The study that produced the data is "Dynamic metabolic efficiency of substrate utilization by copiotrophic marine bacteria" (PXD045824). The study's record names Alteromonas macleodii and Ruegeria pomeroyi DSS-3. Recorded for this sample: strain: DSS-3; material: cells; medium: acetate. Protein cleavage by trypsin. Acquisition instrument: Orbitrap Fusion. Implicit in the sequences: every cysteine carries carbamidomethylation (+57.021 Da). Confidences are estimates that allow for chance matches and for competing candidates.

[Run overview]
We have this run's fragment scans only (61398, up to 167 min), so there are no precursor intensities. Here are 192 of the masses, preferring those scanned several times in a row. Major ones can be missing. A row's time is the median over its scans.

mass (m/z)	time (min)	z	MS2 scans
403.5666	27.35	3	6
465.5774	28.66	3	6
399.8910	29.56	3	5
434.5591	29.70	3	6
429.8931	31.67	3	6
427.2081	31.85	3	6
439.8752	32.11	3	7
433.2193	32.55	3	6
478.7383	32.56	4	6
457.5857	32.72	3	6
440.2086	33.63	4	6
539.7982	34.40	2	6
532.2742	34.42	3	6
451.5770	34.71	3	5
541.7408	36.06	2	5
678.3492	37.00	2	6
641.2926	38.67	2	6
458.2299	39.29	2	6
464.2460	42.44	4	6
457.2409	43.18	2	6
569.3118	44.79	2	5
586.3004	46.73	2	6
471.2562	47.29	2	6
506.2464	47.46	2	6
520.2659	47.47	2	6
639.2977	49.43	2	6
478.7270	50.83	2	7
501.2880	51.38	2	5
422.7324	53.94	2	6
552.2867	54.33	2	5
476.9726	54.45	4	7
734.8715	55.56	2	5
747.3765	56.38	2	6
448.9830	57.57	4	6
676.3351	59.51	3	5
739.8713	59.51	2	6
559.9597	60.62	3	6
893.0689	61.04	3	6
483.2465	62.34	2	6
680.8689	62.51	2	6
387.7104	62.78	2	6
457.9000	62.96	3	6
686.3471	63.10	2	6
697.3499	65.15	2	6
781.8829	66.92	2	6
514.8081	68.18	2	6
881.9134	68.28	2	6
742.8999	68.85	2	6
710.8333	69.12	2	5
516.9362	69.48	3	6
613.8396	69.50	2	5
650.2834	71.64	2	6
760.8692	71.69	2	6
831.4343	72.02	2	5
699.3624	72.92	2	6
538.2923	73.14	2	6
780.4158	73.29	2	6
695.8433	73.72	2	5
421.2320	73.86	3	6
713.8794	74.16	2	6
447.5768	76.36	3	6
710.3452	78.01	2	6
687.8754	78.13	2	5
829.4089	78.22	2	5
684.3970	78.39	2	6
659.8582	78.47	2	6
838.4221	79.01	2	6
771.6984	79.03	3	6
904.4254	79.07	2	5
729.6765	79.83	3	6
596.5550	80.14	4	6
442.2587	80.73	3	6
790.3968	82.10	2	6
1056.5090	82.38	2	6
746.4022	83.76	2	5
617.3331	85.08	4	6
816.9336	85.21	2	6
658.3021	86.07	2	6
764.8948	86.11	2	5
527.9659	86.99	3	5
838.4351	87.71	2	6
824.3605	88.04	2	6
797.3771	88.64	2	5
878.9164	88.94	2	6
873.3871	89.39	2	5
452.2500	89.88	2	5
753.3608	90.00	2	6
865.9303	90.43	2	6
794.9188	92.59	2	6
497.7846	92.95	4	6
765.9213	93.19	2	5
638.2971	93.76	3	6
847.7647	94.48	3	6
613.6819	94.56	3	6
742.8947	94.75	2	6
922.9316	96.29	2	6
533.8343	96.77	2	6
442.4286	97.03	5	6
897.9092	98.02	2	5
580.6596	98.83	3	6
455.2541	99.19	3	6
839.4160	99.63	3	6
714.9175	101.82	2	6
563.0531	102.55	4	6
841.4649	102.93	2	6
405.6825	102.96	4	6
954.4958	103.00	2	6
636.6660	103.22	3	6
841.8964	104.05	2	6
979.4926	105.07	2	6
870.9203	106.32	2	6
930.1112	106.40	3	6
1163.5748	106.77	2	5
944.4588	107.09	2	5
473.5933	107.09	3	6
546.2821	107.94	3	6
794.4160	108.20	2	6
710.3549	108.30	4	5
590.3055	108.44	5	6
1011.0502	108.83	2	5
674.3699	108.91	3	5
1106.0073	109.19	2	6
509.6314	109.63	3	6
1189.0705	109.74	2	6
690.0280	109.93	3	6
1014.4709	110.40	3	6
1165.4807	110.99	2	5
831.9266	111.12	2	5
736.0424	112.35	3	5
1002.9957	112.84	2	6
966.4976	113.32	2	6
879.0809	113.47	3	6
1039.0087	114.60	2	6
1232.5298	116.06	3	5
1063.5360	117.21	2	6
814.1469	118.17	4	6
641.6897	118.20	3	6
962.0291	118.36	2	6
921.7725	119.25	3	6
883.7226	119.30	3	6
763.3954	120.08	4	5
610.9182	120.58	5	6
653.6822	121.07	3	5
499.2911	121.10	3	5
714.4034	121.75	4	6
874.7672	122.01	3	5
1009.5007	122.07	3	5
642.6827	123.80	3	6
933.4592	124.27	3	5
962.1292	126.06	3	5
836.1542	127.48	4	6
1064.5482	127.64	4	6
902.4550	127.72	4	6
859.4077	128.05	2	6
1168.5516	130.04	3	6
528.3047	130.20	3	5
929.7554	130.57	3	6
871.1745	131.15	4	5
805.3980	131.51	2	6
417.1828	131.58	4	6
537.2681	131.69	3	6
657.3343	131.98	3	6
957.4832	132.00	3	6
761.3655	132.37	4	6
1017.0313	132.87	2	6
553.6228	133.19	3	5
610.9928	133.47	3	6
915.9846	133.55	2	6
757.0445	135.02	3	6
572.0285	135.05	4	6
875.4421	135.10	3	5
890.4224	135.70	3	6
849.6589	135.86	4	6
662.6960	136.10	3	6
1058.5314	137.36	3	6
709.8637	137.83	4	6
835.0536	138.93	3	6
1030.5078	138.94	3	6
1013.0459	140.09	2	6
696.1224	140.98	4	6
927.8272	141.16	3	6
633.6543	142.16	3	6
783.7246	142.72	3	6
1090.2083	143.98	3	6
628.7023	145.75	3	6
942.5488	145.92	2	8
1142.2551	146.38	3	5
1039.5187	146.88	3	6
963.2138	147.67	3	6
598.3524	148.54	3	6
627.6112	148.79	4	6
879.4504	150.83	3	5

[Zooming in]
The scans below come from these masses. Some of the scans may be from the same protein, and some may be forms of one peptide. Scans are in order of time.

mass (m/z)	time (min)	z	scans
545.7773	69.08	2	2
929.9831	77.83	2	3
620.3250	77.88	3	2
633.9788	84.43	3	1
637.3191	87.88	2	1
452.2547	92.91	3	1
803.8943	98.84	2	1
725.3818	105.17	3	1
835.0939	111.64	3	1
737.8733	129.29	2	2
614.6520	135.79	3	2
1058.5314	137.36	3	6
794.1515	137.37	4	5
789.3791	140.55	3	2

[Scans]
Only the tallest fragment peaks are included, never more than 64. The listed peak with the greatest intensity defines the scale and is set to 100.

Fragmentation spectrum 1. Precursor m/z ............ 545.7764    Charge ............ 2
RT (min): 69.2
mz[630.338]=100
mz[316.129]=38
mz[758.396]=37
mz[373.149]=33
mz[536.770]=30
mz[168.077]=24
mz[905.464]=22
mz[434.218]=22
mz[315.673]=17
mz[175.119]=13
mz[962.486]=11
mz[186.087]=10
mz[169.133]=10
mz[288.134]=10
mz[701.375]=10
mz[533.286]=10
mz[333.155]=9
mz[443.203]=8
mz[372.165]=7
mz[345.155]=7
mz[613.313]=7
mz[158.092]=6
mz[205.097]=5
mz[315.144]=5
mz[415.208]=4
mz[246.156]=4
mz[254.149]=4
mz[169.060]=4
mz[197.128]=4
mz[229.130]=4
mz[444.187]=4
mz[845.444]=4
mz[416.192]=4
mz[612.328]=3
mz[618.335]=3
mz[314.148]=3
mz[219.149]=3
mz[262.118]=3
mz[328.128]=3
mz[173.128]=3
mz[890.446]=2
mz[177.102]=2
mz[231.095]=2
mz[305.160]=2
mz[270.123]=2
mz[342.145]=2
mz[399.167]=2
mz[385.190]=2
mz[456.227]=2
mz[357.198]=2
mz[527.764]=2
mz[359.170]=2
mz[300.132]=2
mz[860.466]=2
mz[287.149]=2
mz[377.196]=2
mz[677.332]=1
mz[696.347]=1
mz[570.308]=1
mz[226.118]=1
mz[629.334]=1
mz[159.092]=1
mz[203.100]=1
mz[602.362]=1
Candidate peptides:
1) QGFGAPVGMAR	confident
Protein: Peptidoglycan binding-like domain-containing protein (SPO2746, Q5LPV3)
Interpreted peaks: 175.119 (y(1)); 246.156 (y(2)); 377.196 (y(3)); 434.218 (y(4)); 533.286 (y(5)); 630.338 (y(6)); 315.673 (y(6)²⁺); 701.375 (y(7)); 758.396 (y(8)); 905.464 (y(9)); 962.486 (y(10)); 186.087 (b(2)); 333.155 (b(3)); 229.130 (y(2)-NH3); 613.313 (y(6)-NH3); 168.077 (b(2)-H2O); 169.060 (b(2)-NH3); 315.144 (b(3)-H2O); 316.129 (b(3)-NH3); 372.165 (b(4)-H2O); 373.149 (b(4)-NH3); 443.203 (b(5)-H2O); 444.187 (b(5)-NH3); 696.347 (b(8)-H2O); 158.092 (a(2)); 305.160 (a(3)); 536.770 (precursor-H2O²⁺); 169.133 (internal-PV-CO); 177.102 (internal-GF-CO); 197.128 (internal-PV); 205.097 (internal-GF); 226.118 (internal-GAP); 254.149 (internal-PVG); 262.118 (internal-GFG); 385.190 (internal-PVGM); 456.227 (internal-PVGMA)

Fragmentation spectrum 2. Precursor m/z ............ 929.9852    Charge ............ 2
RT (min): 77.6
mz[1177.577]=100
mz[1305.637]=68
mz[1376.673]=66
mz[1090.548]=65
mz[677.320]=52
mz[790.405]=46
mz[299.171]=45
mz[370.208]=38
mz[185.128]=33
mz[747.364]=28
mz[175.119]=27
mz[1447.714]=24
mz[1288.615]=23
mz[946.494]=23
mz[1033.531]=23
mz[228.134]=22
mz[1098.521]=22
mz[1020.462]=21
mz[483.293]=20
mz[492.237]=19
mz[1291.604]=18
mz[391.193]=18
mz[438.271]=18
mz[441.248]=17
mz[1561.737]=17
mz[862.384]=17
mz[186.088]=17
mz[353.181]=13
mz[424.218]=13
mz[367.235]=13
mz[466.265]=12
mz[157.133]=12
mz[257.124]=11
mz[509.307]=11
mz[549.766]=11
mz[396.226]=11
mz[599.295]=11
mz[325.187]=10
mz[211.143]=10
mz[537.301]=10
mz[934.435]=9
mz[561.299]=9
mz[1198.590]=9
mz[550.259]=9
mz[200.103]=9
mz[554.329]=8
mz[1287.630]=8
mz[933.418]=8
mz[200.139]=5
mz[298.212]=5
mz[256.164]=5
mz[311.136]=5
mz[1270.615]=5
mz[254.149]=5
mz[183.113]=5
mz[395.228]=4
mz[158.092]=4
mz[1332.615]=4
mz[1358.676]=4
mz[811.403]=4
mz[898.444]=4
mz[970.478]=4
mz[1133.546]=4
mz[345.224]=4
Candidate peptides:
1) LALNAAQSGSGVLGQTSER	confident
Protein: Peptidoglycan binding-like domain-containing protein (SPO2746, Q5LPV3)
Interpreted peaks: 175.119 (y(1)); 391.193 (y(3)); 492.237 (y(4)); 677.320 (y(6)); 790.405 (y(7)); 946.494 (y(9)); 1033.531 (y(10)); 1090.548 (y(11)); 1177.577 (y(12)); 1305.637 (y(13)); 1376.673 (y(14)); 1447.714 (y(15)); 185.128 (b(2)); 298.212 (b(3)); 483.293 (b(5)); 554.329 (b(6)); 158.092 (y(1)-NH3); 1287.630 (y(13)-H2O); 1288.615 (y(13)-NH3); 395.228 (b(4)-NH3); 466.265 (b(5)-NH3); 537.301 (b(6)-NH3); 157.133 (a(2)); 186.088 (internal-NA); 200.103 (internal-AQ); 200.139 (internal-LN-CO); 228.134 (internal-LN); 257.124 (internal-NAA); 299.171 (internal-ALN); 370.208 (internal-ALNA)

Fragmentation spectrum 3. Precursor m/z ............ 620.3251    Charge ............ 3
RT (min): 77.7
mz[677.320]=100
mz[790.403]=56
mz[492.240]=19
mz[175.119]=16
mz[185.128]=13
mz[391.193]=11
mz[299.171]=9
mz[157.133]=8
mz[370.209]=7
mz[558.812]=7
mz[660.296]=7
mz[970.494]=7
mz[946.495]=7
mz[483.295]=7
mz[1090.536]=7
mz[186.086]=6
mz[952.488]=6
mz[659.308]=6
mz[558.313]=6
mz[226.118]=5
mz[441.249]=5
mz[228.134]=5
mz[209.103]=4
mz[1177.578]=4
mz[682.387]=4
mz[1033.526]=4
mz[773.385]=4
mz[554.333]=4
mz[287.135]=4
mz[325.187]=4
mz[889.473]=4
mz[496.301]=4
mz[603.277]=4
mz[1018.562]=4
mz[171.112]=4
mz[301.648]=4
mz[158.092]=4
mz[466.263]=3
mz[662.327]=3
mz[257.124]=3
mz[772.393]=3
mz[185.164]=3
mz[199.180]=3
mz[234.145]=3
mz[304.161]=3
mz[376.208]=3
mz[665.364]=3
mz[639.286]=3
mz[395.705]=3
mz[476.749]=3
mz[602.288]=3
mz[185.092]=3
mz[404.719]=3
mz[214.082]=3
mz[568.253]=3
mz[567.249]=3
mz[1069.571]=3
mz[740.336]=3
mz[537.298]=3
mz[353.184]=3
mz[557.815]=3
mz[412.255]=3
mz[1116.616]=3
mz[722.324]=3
The same neutral mass as scan 2, in a different charge state and at about the same time. Recurring here: scan 2's y(1), y(3), y(4), y(6), y(7), y(9), y(10) and y(12).
Candidate peptides:
1) LALNAAQSGSGVLGQTSER	confident
Protein: Peptidoglycan binding-like domain-containing protein (SPO2746, Q5LPV3)
Interpreted peaks: 175.119 (y(1)); 304.161 (y(2)); 391.193 (y(3)); 492.240 (y(4)); 677.320 (y(6)); 790.403 (y(7)); 395.705 (y(7)²⁺); 889.473 (y(8)); 946.495 (y(9)); 1033.526 (y(10)); 1177.578 (y(12)); 185.128 (b(2)); 412.255 (b(4)); 483.295 (b(5)); 554.333 (b(6)); 682.387 (b(7)); 970.494 (b(11)); 1069.571 (b(12)); 158.092 (y(1)-NH3); 287.135 (y(2)-NH3); 602.288 (y(5)-H2O); 603.277 (y(5)-NH3); 301.648 (y(5)-H2O²⁺); 659.308 (y(6)-H2O); 660.296 (y(6)-NH3); 772.393 (y(7)-H2O); 773.385 (y(7)-NH3); 466.263 (b(5)-NH3); 537.298 (b(6)-NH3); 665.364 (b(7)-NH3); 952.488 (b(11)-H2O); 157.133 (a(2)); 171.112 (internal-LG); 186.086 (internal-NA); 228.134 (internal-LN); 257.124 (internal-NAA); 299.171 (internal-ALN); 370.209 (internal-ALNA)

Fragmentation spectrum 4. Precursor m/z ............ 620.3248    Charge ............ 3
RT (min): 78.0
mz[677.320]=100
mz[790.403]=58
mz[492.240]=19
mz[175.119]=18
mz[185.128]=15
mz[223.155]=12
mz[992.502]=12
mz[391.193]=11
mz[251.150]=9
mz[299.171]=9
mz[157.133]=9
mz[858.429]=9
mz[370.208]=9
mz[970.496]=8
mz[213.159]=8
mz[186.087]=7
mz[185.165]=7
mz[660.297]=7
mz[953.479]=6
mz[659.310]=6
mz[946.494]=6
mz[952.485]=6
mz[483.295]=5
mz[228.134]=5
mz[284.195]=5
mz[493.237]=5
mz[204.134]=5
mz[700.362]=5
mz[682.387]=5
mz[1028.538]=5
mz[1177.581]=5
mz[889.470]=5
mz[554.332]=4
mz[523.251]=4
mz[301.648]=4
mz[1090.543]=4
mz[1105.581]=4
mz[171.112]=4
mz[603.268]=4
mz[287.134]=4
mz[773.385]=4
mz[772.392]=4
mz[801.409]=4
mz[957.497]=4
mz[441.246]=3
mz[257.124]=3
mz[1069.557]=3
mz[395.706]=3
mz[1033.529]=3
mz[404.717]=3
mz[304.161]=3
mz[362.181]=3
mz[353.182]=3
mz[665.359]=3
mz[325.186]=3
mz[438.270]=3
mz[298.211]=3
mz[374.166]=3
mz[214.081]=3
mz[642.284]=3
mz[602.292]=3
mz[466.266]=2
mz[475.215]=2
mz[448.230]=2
The same precursor as scan 3 and at about the same time. The peaks in common include that scan's y(4), y(6), y(7), y(7)²⁺, y(8), y(9), y(10) and y(12).
Candidate peptides:
1) LALNAAQSGSGVLGQTSER	confident
Protein: Peptidoglycan binding-like domain-containing protein (SPO2746, Q5LPV3)
Interpreted peaks: 175.119 (y(1)); 304.161 (y(2)); 391.193 (y(3)); 492.240 (y(4)); 677.320 (y(6)); 790.403 (y(7)); 395.706 (y(7)²⁺); 889.470 (y(8)); 946.494 (y(9)); 1033.529 (y(10)); 1090.543 (y(11)); 1177.581 (y(12)); 185.128 (b(2)); 298.211 (b(3)); 483.295 (b(5)); 554.332 (b(6)); 682.387 (b(7)); 970.496 (b(11)); 1069.557 (b(12)); 287.134 (y(2)-NH3); 374.166 (y(3)-NH3); 475.215 (y(4)-NH3); 602.292 (y(5)-H2O); 603.268 (y(5)-NH3); 301.648 (y(5)-H2O²⁺); 659.310 (y(6)-H2O); 660.297 (y(6)-NH3); 772.392 (y(7)-H2O); 773.385 (y(7)-NH3); 466.266 (b(5)-NH3); 665.359 (b(7)-NH3); 952.485 (b(11)-H2O); 157.133 (a(2)); 171.112 (internal-LG); 185.165 (internal-VL-CO); 186.087 (internal-NA); 213.159 (internal-VL); 228.134 (internal-LN); 257.124 (internal-NAA); 299.171 (internal-ALN); 370.208 (internal-ALNA)

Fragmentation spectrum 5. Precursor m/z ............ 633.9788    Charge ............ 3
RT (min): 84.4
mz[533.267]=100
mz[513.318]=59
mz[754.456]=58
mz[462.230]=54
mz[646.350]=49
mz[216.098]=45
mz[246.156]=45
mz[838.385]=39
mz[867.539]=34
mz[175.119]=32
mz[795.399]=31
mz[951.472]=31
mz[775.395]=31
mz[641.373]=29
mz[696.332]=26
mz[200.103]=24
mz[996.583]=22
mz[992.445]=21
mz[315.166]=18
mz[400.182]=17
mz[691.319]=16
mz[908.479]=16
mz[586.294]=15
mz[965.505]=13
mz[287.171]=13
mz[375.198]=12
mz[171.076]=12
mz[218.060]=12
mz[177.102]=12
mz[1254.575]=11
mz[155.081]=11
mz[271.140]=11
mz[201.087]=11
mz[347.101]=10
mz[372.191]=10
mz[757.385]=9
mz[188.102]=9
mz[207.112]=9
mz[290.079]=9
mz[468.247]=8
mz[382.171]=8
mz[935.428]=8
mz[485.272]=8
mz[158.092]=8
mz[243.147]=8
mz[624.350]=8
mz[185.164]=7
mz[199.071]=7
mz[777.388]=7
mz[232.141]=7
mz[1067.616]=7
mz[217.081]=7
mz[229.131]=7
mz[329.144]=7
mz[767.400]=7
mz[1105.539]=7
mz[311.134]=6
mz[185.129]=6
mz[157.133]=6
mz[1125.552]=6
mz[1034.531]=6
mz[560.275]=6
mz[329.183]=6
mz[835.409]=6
Candidate peptides:
1) NTLTHEVLGCELASEAR	confident
Protein: Sarcosine oxidase, delta subunit family (SPO1745, Q5LSM2)
Interpreted peaks: 175.119 (y(1)); 246.156 (y(2)); 375.198 (y(3)); 188.102 (y(3)²⁺); 462.230 (y(4)); 533.267 (y(5)); 646.350 (y(6)); 775.395 (y(7)); 935.428 (y(8)); 992.445 (y(9)); 1105.539 (y(10)); 216.098 (b(2)); 329.183 (b(3)); 696.332 (b(6)); 795.399 (b(7)); 908.479 (b(8)); 965.505 (b(9)); 1254.575 (b(11)); 158.092 (y(1)-NH3); 229.131 (y(2)-NH3); 315.166 (y(6)-NH3²⁺); 757.385 (y(7)-H2O); 199.071 (b(2)-NH3); 777.388 (b(7)-H2O); 767.400 (a(7)); 157.133 (internal-LA-CO); 185.129 (internal-LA); 201.087 (internal-EA); 217.081 (internal-SE); 218.060 (internal-GC); 290.079 (internal-CE); 347.101 (internal-GCE)
Further peaks fit a co-eluting peptide: AGAAEILQPALGR (2+), giving 200.103 (b(3)); 232.141 (y(2)); 271.140 (b(4)); 400.182 (b(5)); 513.318 (y(5)); 641.373 (y(6)); 754.456 (y(7)); 867.539 (y(8)); 996.583 (y(9)); 1067.616 (y(10))

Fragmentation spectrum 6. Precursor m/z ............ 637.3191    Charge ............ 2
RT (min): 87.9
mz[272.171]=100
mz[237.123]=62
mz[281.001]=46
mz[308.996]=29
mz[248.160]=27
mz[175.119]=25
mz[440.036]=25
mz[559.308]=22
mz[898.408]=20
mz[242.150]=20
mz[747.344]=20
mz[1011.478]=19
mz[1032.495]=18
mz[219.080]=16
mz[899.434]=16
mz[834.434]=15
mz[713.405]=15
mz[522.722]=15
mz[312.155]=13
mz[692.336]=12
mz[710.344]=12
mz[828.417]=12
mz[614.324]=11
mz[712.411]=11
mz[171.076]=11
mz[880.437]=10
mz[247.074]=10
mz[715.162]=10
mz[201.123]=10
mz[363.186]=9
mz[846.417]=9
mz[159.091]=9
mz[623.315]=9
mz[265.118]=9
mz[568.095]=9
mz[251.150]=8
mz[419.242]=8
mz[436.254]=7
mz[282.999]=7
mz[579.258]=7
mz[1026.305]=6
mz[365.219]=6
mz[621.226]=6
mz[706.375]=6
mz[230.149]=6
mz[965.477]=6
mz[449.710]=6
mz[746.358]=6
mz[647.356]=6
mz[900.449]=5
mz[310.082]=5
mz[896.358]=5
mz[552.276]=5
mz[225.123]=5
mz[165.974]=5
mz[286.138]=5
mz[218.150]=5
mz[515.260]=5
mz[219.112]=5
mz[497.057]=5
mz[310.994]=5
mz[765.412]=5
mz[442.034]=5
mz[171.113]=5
Candidate peptides:
1) LQWVGPEMSAR	probable
Protein: Mycothiol-dependent maleylpyruvate isomerase metal-binding domain-containing protein (SPO0581, Q5LVW4)
Interpreted peaks: 175.119 (y(1)); 747.344 (y(7)); 846.417 (y(8)); 1032.495 (y(9)); 242.150 (b(2)); 225.123 (b(2)-NH3); 159.091 (immonium W)
Further peaks fit a co-eluting peptide: TYMDDTIAFAK (2+), giving 218.150 (y(2)); 265.118 (b(2)); 365.219 (y(3)); 436.254 (y(4)); 765.412 (y(7)); 880.437 (y(8)); 1011.478 (y(9))

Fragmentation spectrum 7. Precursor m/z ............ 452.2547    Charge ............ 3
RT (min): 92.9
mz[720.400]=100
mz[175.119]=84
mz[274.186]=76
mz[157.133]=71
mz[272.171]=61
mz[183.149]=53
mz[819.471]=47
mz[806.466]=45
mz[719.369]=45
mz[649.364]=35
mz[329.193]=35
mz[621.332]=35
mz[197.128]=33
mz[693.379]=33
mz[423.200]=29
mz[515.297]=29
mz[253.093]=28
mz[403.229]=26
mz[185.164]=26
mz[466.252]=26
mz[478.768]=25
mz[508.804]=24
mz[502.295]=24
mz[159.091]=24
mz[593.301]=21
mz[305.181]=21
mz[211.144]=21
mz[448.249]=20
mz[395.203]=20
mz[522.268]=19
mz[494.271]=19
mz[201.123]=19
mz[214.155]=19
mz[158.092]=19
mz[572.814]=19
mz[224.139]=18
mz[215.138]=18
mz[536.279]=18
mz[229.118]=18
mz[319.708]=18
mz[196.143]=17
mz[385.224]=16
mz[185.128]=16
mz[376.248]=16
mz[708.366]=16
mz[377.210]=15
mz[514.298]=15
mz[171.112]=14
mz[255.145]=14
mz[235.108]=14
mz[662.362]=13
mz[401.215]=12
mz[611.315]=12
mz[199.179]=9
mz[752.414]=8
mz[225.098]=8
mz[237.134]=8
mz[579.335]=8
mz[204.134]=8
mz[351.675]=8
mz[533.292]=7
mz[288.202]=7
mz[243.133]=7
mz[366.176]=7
Candidate peptides:
1) LGLDHVAFVEVR	confident
Protein: Proline dehydrogenase transcriptional activator (putR, Q5LP43)
Interpreted peaks: 175.119 (y(1)); 274.186 (y(2)); 403.229 (y(3)); 502.295 (y(4)); 649.364 (y(5)); 720.400 (y(6)); 819.471 (y(7)); 478.768 (y(8)²⁺); 621.332 (y(11)²⁺); 171.112 (b(2)); 536.279 (b(5)); 158.092 (y(1)-NH3); 385.224 (y(3)-H2O); 366.176 (internal-LDH); 423.200 (internal-GLDH)

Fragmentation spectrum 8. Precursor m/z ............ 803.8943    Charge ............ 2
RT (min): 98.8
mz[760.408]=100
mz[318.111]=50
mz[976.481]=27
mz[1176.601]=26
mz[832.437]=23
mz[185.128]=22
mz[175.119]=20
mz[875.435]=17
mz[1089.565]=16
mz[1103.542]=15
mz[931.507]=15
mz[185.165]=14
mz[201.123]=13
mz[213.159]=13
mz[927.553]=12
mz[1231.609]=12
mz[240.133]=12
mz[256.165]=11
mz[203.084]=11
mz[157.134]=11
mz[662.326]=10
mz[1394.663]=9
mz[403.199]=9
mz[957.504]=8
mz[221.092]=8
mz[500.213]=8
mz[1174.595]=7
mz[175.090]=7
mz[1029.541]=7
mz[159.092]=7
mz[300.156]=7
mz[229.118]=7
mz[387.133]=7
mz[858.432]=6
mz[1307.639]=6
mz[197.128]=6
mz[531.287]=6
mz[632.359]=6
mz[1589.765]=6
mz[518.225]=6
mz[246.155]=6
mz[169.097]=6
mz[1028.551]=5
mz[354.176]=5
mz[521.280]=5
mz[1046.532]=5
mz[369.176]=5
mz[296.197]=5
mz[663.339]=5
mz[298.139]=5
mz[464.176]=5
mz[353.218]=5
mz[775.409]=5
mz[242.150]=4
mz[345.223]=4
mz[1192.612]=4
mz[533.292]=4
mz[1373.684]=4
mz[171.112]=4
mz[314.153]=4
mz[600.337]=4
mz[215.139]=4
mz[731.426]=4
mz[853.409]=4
Candidate peptides:
1) MADLSLTDPAAFQAR	confident
Protein: Mycothiol-dependent maleylpyruvate isomerase metal-binding domain-containing protein (SPO0581, Q5LVW4)
Interpreted peaks: 175.119 (y(1)); 246.155 (y(2)); 521.280 (y(4)); 760.408 (y(7)); 875.435 (y(8)); 976.481 (y(9)); 1089.565 (y(10)); 1176.601 (y(11)); 203.084 (b(2)); 318.111 (b(3)); 518.225 (b(5)); 500.213 (b(5)-H2O); 175.090 (a(2)); 169.097 (internal-PA); 197.128 (internal-LT-H2O); 201.123 (internal-LS); 215.139 (internal-LT); 229.118 (internal-DL); 240.133 (internal-PAA); 300.156 (internal-ADL)
Further peaks fit a co-eluting peptide: LVYGAGDVGLMGEVAR (2+), giving 213.159 (b(2)); 345.223 (y(3)); 531.287 (y(5)); 662.326 (y(6)); 775.409 (y(7)); 832.437 (y(8)); 1046.532 (y(10)); 1103.542 (y(11)); 1231.609 (y(13)); 1394.663 (y(14))

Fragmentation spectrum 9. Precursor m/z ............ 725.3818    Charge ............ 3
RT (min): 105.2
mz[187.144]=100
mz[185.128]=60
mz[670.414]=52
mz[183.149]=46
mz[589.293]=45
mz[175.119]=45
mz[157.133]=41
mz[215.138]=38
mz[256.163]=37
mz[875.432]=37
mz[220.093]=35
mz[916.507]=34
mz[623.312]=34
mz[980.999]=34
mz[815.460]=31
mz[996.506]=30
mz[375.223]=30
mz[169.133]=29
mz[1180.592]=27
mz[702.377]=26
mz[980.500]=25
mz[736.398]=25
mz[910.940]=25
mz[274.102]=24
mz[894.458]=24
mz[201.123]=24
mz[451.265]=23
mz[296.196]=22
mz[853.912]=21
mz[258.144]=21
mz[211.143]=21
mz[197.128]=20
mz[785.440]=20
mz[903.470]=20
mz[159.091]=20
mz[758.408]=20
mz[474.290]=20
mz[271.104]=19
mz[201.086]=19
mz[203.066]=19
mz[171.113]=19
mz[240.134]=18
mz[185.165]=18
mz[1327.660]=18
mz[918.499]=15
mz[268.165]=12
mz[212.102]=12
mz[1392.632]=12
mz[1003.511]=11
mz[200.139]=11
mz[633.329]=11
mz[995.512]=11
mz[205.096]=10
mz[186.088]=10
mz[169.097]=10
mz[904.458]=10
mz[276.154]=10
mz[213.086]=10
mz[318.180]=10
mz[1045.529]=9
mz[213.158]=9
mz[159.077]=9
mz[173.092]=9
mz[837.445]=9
Candidate peptides:
1) TIPLGVEHFGQTGTIGDLYR	confident
Protein: Pyruvate dehydrogenase E1 component (SPOA0319, Q5LKR2)
Interpreted peaks: 175.119 (y(1)); 451.265 (y(3)); 623.312 (y(5)); 736.398 (y(6)); 837.445 (y(7)); 894.458 (y(8)); 995.512 (y(9)); 1180.592 (y(11)); 1327.660 (y(12)); 875.432 (y(16)²⁺); 980.500 (y(18)²⁺); 215.138 (b(2)); 197.128 (b(2)-H2O); 853.912 (b(17)-NH3²⁺); 187.144 (a(2)); 268.165 (internal-PLG); 633.329 (internal-PLGVEH); 980.999 (y(18)²⁺ M+1)

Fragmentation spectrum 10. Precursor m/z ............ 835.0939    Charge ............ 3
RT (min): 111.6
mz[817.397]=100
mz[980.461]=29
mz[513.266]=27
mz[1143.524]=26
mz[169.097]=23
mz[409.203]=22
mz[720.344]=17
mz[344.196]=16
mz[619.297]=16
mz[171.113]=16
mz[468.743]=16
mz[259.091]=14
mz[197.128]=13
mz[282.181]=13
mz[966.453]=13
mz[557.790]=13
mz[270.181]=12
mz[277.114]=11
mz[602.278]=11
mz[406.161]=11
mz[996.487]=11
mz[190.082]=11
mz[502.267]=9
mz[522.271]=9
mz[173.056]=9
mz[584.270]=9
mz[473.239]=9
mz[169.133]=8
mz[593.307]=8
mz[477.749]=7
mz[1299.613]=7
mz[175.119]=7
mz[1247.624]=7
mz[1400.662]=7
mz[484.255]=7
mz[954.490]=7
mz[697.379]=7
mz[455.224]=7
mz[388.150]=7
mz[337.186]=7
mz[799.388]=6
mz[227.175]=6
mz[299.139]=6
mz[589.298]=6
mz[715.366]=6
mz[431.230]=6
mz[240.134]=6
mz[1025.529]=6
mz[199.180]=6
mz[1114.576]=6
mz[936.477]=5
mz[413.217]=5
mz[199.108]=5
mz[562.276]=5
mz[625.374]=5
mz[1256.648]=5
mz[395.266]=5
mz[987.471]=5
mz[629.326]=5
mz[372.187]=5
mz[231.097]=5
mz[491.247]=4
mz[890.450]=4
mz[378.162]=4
Candidate peptides:
1) VAVLNEASTSAAAAPAIPVFSASTSGN	probable
Protein: Peptidoglycan binding-like domain-containing protein (SPO2746, Q5LPV3)
Interpreted peaks: 190.082 (y(2)); 277.114 (y(3)); 378.162 (y(4)); 966.453 (y(10)); 1247.624 (y(13)); 171.113 (b(2)); 270.181 (b(3)); 1114.576 (b(12)); 1256.648 (b(14)); 173.056 (y(2)-NH3); 954.490 (b(10)-H2O); 1025.529 (b(11)-H2O)

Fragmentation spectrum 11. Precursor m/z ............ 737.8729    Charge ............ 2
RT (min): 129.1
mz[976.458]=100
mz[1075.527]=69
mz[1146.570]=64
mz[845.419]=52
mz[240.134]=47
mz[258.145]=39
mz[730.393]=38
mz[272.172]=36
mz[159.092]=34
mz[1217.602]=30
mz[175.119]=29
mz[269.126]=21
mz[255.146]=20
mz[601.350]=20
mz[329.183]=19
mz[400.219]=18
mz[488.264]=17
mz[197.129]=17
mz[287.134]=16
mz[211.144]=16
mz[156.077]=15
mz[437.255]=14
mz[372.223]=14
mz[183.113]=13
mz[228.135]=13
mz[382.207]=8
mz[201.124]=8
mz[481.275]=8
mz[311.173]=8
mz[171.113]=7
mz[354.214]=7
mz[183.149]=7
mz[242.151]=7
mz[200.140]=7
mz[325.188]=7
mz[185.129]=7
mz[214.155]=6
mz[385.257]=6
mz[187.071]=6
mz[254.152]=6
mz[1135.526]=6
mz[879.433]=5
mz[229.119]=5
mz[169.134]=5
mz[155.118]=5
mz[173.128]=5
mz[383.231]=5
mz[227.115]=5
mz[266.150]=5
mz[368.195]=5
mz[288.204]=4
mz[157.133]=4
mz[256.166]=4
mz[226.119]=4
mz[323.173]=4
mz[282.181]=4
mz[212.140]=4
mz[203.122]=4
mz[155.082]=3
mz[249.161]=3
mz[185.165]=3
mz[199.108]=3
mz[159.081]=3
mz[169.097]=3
Candidate peptides: not identified

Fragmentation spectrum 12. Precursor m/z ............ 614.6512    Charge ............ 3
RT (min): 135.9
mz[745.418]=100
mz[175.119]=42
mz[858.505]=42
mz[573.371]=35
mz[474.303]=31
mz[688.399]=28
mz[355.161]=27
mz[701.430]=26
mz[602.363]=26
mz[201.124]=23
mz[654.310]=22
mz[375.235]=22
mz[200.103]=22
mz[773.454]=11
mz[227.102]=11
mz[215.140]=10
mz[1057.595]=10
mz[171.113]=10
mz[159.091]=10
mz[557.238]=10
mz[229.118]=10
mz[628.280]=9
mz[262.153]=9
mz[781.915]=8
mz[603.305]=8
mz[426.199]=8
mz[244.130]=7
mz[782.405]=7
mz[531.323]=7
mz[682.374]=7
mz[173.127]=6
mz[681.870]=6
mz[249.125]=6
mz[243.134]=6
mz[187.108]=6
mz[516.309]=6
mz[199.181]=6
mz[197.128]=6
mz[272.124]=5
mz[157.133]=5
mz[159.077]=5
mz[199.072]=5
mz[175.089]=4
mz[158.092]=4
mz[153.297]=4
Candidate peptides:
1) IDPEQAMAQIGDVVLSR	confident
Protein: tRNA synthetase, class I family protein (SPO1685, Q5LST1)
Interpreted peaks: 175.119 (y(1)); 262.153 (y(2)); 375.235 (y(3)); 474.303 (y(4)); 573.371 (y(5)); 688.399 (y(6)); 745.418 (y(7)); 858.505 (y(8)); 1057.595 (y(10)); 229.118 (b(2)); 654.310 (b(6)); 158.092 (y(1)-NH3); 201.124 (a(2)); 171.113 (internal-IG); 200.103 (internal-QA); 227.102 (internal-PE); 272.124 (internal-GDV); 355.161 (internal-PEQ); 426.199 (internal-PEQA); 557.238 (internal-PEQAM); 628.280 (internal-PEQAMA)

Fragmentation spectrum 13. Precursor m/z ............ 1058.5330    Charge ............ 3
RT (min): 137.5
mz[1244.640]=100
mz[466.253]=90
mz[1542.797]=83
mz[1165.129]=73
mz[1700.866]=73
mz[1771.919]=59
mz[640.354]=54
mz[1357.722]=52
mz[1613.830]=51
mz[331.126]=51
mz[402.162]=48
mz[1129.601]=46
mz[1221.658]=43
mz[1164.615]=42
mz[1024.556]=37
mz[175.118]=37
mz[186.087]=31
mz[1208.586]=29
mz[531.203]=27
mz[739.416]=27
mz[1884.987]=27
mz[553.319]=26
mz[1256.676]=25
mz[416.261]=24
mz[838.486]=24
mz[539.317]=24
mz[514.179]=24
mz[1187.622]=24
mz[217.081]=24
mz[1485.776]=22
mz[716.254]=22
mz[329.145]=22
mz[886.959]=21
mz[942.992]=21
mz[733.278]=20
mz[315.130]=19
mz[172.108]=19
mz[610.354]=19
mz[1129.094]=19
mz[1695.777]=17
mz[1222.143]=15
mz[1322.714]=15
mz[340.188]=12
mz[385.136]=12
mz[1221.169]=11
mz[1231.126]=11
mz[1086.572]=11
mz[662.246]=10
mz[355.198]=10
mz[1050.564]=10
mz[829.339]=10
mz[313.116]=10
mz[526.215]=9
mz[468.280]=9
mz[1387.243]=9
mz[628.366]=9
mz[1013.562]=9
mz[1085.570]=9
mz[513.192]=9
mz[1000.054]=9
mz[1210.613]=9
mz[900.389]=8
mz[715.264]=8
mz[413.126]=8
Candidate peptides:
1) TDNAEMALASATLLASAGQLGYGEVVSHQLR	confident
Protein: Peptidoglycan binding-like domain-containing protein (SPO2746, Q5LPV3)
Interpreted peaks: 175.118 (y(1)); 416.261 (y(3)); 553.319 (y(4)); 640.354 (y(5)); 739.416 (y(6)); 838.486 (y(7)); 1024.556 (y(9)); 1187.622 (y(10)); 1244.640 (y(11)); 1357.722 (y(12)); 1485.776 (y(13)); 1542.797 (y(14)); 1613.830 (y(15)); 1700.866 (y(16)); 1771.919 (y(17)); 1884.987 (y(18)); 942.992 (y(18)²⁺); 1085.570 (y(21)²⁺); 1129.094 (y(22)²⁺); 1164.615 (y(23)²⁺); 1221.169 (y(24)²⁺); 1256.676 (y(25)²⁺); 217.081 (b(2)); 331.126 (b(3)); 402.162 (b(4)); 531.203 (b(5)); 662.246 (b(6)); 733.278 (b(7)); 313.116 (b(3)-H2O); 385.136 (b(4)-NH3); 513.192 (b(5)-H2O); 514.179 (b(5)-NH3); 715.264 (b(7)-H2O); 716.254 (b(7)-NH3); 829.339 (b(8)-NH3); 900.389 (b(9)-NH3); 186.087 (internal-NA); 315.130 (internal-NAE); 1129.601 (y(22)²⁺ M+1)
Further peaks fit a co-eluting peptide: QAEVDAVPELVTLLGSDEVGPCLISDPGHR (3+), giving 329.145 (b(3)); 466.253 (y(4)); 1208.586 (y(11)); 1695.777 (y(16))

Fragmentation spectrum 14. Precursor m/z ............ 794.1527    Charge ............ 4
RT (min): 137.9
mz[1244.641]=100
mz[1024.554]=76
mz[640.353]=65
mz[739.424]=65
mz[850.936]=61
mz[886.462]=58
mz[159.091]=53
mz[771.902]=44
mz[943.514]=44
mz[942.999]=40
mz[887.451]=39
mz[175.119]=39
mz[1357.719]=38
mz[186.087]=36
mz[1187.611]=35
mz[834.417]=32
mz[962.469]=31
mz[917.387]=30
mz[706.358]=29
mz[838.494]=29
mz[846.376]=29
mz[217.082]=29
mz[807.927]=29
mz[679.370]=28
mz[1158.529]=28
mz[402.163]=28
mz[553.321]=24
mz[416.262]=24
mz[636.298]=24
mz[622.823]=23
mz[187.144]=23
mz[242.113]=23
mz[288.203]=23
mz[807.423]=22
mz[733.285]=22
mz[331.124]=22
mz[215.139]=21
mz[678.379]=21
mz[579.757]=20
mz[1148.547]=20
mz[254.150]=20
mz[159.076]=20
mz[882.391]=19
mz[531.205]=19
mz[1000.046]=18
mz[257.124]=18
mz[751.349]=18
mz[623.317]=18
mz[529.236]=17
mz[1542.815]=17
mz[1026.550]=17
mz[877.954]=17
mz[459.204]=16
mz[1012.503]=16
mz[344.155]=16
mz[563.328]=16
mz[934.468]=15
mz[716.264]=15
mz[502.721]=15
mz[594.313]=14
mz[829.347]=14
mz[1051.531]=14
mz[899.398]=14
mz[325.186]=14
The same neutral mass as scan 13, in a different charge state and at about the same time. The peaks in common include scan 13's y(6), y(7), y(9), y(10), y(11), y(12), y(14) and y(18)²⁺.
Candidate peptides:
1) TDNAEMALASATLLASAGQLGYGEVVSHQLR	confident
Protein: Peptidoglycan binding-like domain-containing protein (SPO2746, Q5LPV3)
Interpreted peaks: 175.119 (y(1)); 288.203 (y(2)); 416.262 (y(3)); 553.321 (y(4)); 640.353 (y(5)); 739.424 (y(6)); 838.494 (y(7)); 1024.554 (y(9)); 1187.611 (y(10)); 594.313 (y(10)²⁺); 1244.641 (y(11)); 622.823 (y(11)²⁺); 1357.719 (y(12)); 679.370 (y(12)²⁺); 1542.815 (y(14)); 771.902 (y(14)²⁺); 807.423 (y(15)²⁺); 850.936 (y(16)²⁺); 886.462 (y(17)²⁺); 942.999 (y(18)²⁺); 217.082 (b(2)); 331.124 (b(3)); 402.163 (b(4)); 531.205 (b(5)); 733.285 (b(7)); 846.376 (b(8)); 877.954 (y(17)-NH3²⁺); 716.264 (b(7)-NH3); 829.347 (b(8)-NH3); 899.398 (b(9)-H2O); 159.076 (internal-AS); 186.087 (internal-NA); 187.144 (internal-TL-CO); 215.139 (internal-TL); 257.124 (internal-AGQ); 344.155 (internal-SAGQ); 807.927 (y(15)²⁺ M+1)

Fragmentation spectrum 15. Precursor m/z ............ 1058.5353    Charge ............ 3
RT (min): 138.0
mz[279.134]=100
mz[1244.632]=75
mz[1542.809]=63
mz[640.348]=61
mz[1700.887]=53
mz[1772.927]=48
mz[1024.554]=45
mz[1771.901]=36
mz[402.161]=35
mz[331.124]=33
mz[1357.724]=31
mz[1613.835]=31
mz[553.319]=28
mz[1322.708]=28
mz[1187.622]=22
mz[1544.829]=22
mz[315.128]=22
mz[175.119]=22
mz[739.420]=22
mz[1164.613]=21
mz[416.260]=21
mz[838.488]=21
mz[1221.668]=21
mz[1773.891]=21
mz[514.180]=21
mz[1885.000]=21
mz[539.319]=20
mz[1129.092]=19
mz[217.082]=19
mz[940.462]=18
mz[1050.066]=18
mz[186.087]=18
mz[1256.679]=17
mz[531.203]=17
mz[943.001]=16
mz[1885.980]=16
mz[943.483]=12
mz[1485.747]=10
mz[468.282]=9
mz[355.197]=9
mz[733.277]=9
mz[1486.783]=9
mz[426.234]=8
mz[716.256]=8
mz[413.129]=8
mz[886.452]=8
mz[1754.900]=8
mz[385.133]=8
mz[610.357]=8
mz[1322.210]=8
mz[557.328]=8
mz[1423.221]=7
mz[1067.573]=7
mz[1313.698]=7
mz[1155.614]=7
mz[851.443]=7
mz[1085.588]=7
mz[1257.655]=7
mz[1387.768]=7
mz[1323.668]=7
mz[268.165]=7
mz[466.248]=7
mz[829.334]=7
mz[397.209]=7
Same neutral mass as scan 14, at another charge and at about the same time. Shared peaks include scan 14's y(7), y(9), y(10), y(11), y(12), y(14), y(17)²⁺ and y(18)²⁺.
Candidate peptides:
1) TDNAEMALASATLLASAGQLGYGEVVSHQLR	confident
Protein: Peptidoglycan binding-like domain-containing protein (SPO2746, Q5LPV3)
Interpreted peaks: 175.119 (y(1)); 416.260 (y(3)); 553.319 (y(4)); 640.348 (y(5)); 739.420 (y(6)); 838.488 (y(7)); 1024.554 (y(9)); 1187.622 (y(10)); 1244.632 (y(11)); 1357.724 (y(12)); 1542.809 (y(14)); 1613.835 (y(15)); 1700.887 (y(16)); 1771.901 (y(17)); 886.452 (y(17)²⁺); 1885.000 (y(18)); 943.001 (y(18)²⁺); 1050.066 (y(20)²⁺); 1085.588 (y(21)²⁺); 1129.092 (y(22)²⁺); 1164.613 (y(23)²⁺); 1256.679 (y(25)²⁺); 1322.210 (y(26)²⁺); 217.082 (b(2)); 331.124 (b(3)); 402.161 (b(4)); 531.203 (b(5)); 733.277 (b(7)); 1754.900 (y(17)-NH3); 1155.614 (y(23)-H2O²⁺); 1313.698 (y(26)-NH3²⁺); 385.133 (b(4)-NH3); 514.180 (b(5)-NH3); 716.256 (b(7)-NH3); 829.334 (b(8)-NH3); 186.087 (internal-NA); 315.128 (internal-NAE)

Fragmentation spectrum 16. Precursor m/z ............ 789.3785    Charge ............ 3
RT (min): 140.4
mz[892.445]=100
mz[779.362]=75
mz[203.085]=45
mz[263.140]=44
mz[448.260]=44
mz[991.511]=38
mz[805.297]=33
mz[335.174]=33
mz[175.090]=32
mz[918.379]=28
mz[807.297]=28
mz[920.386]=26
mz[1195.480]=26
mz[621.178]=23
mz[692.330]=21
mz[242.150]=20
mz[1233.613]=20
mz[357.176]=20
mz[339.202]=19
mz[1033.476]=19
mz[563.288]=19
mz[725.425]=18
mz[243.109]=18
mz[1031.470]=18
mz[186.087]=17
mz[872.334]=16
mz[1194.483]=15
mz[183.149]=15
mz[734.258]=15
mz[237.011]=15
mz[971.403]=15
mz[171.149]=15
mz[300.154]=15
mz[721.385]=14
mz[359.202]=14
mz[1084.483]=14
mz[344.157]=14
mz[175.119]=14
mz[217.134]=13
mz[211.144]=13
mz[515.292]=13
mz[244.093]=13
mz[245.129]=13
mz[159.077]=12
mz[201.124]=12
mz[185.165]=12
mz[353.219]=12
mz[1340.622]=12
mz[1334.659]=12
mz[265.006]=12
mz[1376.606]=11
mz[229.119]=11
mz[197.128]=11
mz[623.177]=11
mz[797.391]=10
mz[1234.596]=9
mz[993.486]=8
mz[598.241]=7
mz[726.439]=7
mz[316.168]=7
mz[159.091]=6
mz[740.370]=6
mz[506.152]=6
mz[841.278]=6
Candidate peptides: not identified

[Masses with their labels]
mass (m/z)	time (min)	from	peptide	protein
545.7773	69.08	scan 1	QGFGAPVGMAR	Peptidoglycan binding-like domain-containing protein (Q5LPV3)
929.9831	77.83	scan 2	LALNAAQSGSGVLGQTSER	Peptidoglycan binding-like domain-containing protein (Q5LPV3)
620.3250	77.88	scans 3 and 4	LALNAAQSGSGVLGQTSER	Peptidoglycan binding-like domain-containing protein (Q5LPV3)
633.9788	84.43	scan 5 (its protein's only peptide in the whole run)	NTLTHEVLGCELASEAR	Sarcosine oxidase, delta subunit family (Q5LSM2) (rests on one peptide)
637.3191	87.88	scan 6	LQWVGPEMSAR	Mycothiol-dependent maleylpyruvate isomerase metal-binding domain-containing protein (Q5LVW4)
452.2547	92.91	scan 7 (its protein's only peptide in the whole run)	LGLDHVAFVEVR	putR (rests on one peptide)
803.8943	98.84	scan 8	MADLSLTDPAAFQAR	Mycothiol-dependent maleylpyruvate isomerase metal-binding domain-containing protein (Q5LVW4)
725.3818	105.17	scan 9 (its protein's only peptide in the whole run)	TIPLGVEHFGQTGTIGDLYR	Pyruvate dehydrogenase E1 component (Q5LKR2) (rests on one peptide)
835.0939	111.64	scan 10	VAVLNEASTSAAAAPAIPVFSASTSGN	Peptidoglycan binding-like domain-containing protein (Q5LPV3)
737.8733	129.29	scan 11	unassigned	-
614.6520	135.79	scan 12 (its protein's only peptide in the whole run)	IDPEQAMAQIGDVVLSR	tRNA synthetase, class I family protein (Q5LST1) (rests on one peptide)
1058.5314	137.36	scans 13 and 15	TDNAEMALASATLLASAGQLGYGEVVSHQLR	Peptidoglycan binding-like domain-containing protein (Q5LPV3)
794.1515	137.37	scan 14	TDNAEMALASATLLASAGQLGYGEVVSHQLR	Peptidoglycan binding-like domain-containing protein (Q5LPV3)
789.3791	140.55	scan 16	unassigned	-

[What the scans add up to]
- Scans 1, 2, 3, 4, 10, 13, 14 and 15: 4 peptides of Peptidoglycan binding-like domain-containing protein (SPO2746, Q5LPV3). These scans cover residues 335-376 and 383-428 of its 428 residues.
- Scans 6 and 8: 2 peptides of Mycothiol-dependent maleylpyruvate isomerase metal-binding domain-containing protein (SPO0581, Q5LVW4). These scans cover residues 50-64 and 116-126 of its 263 residues.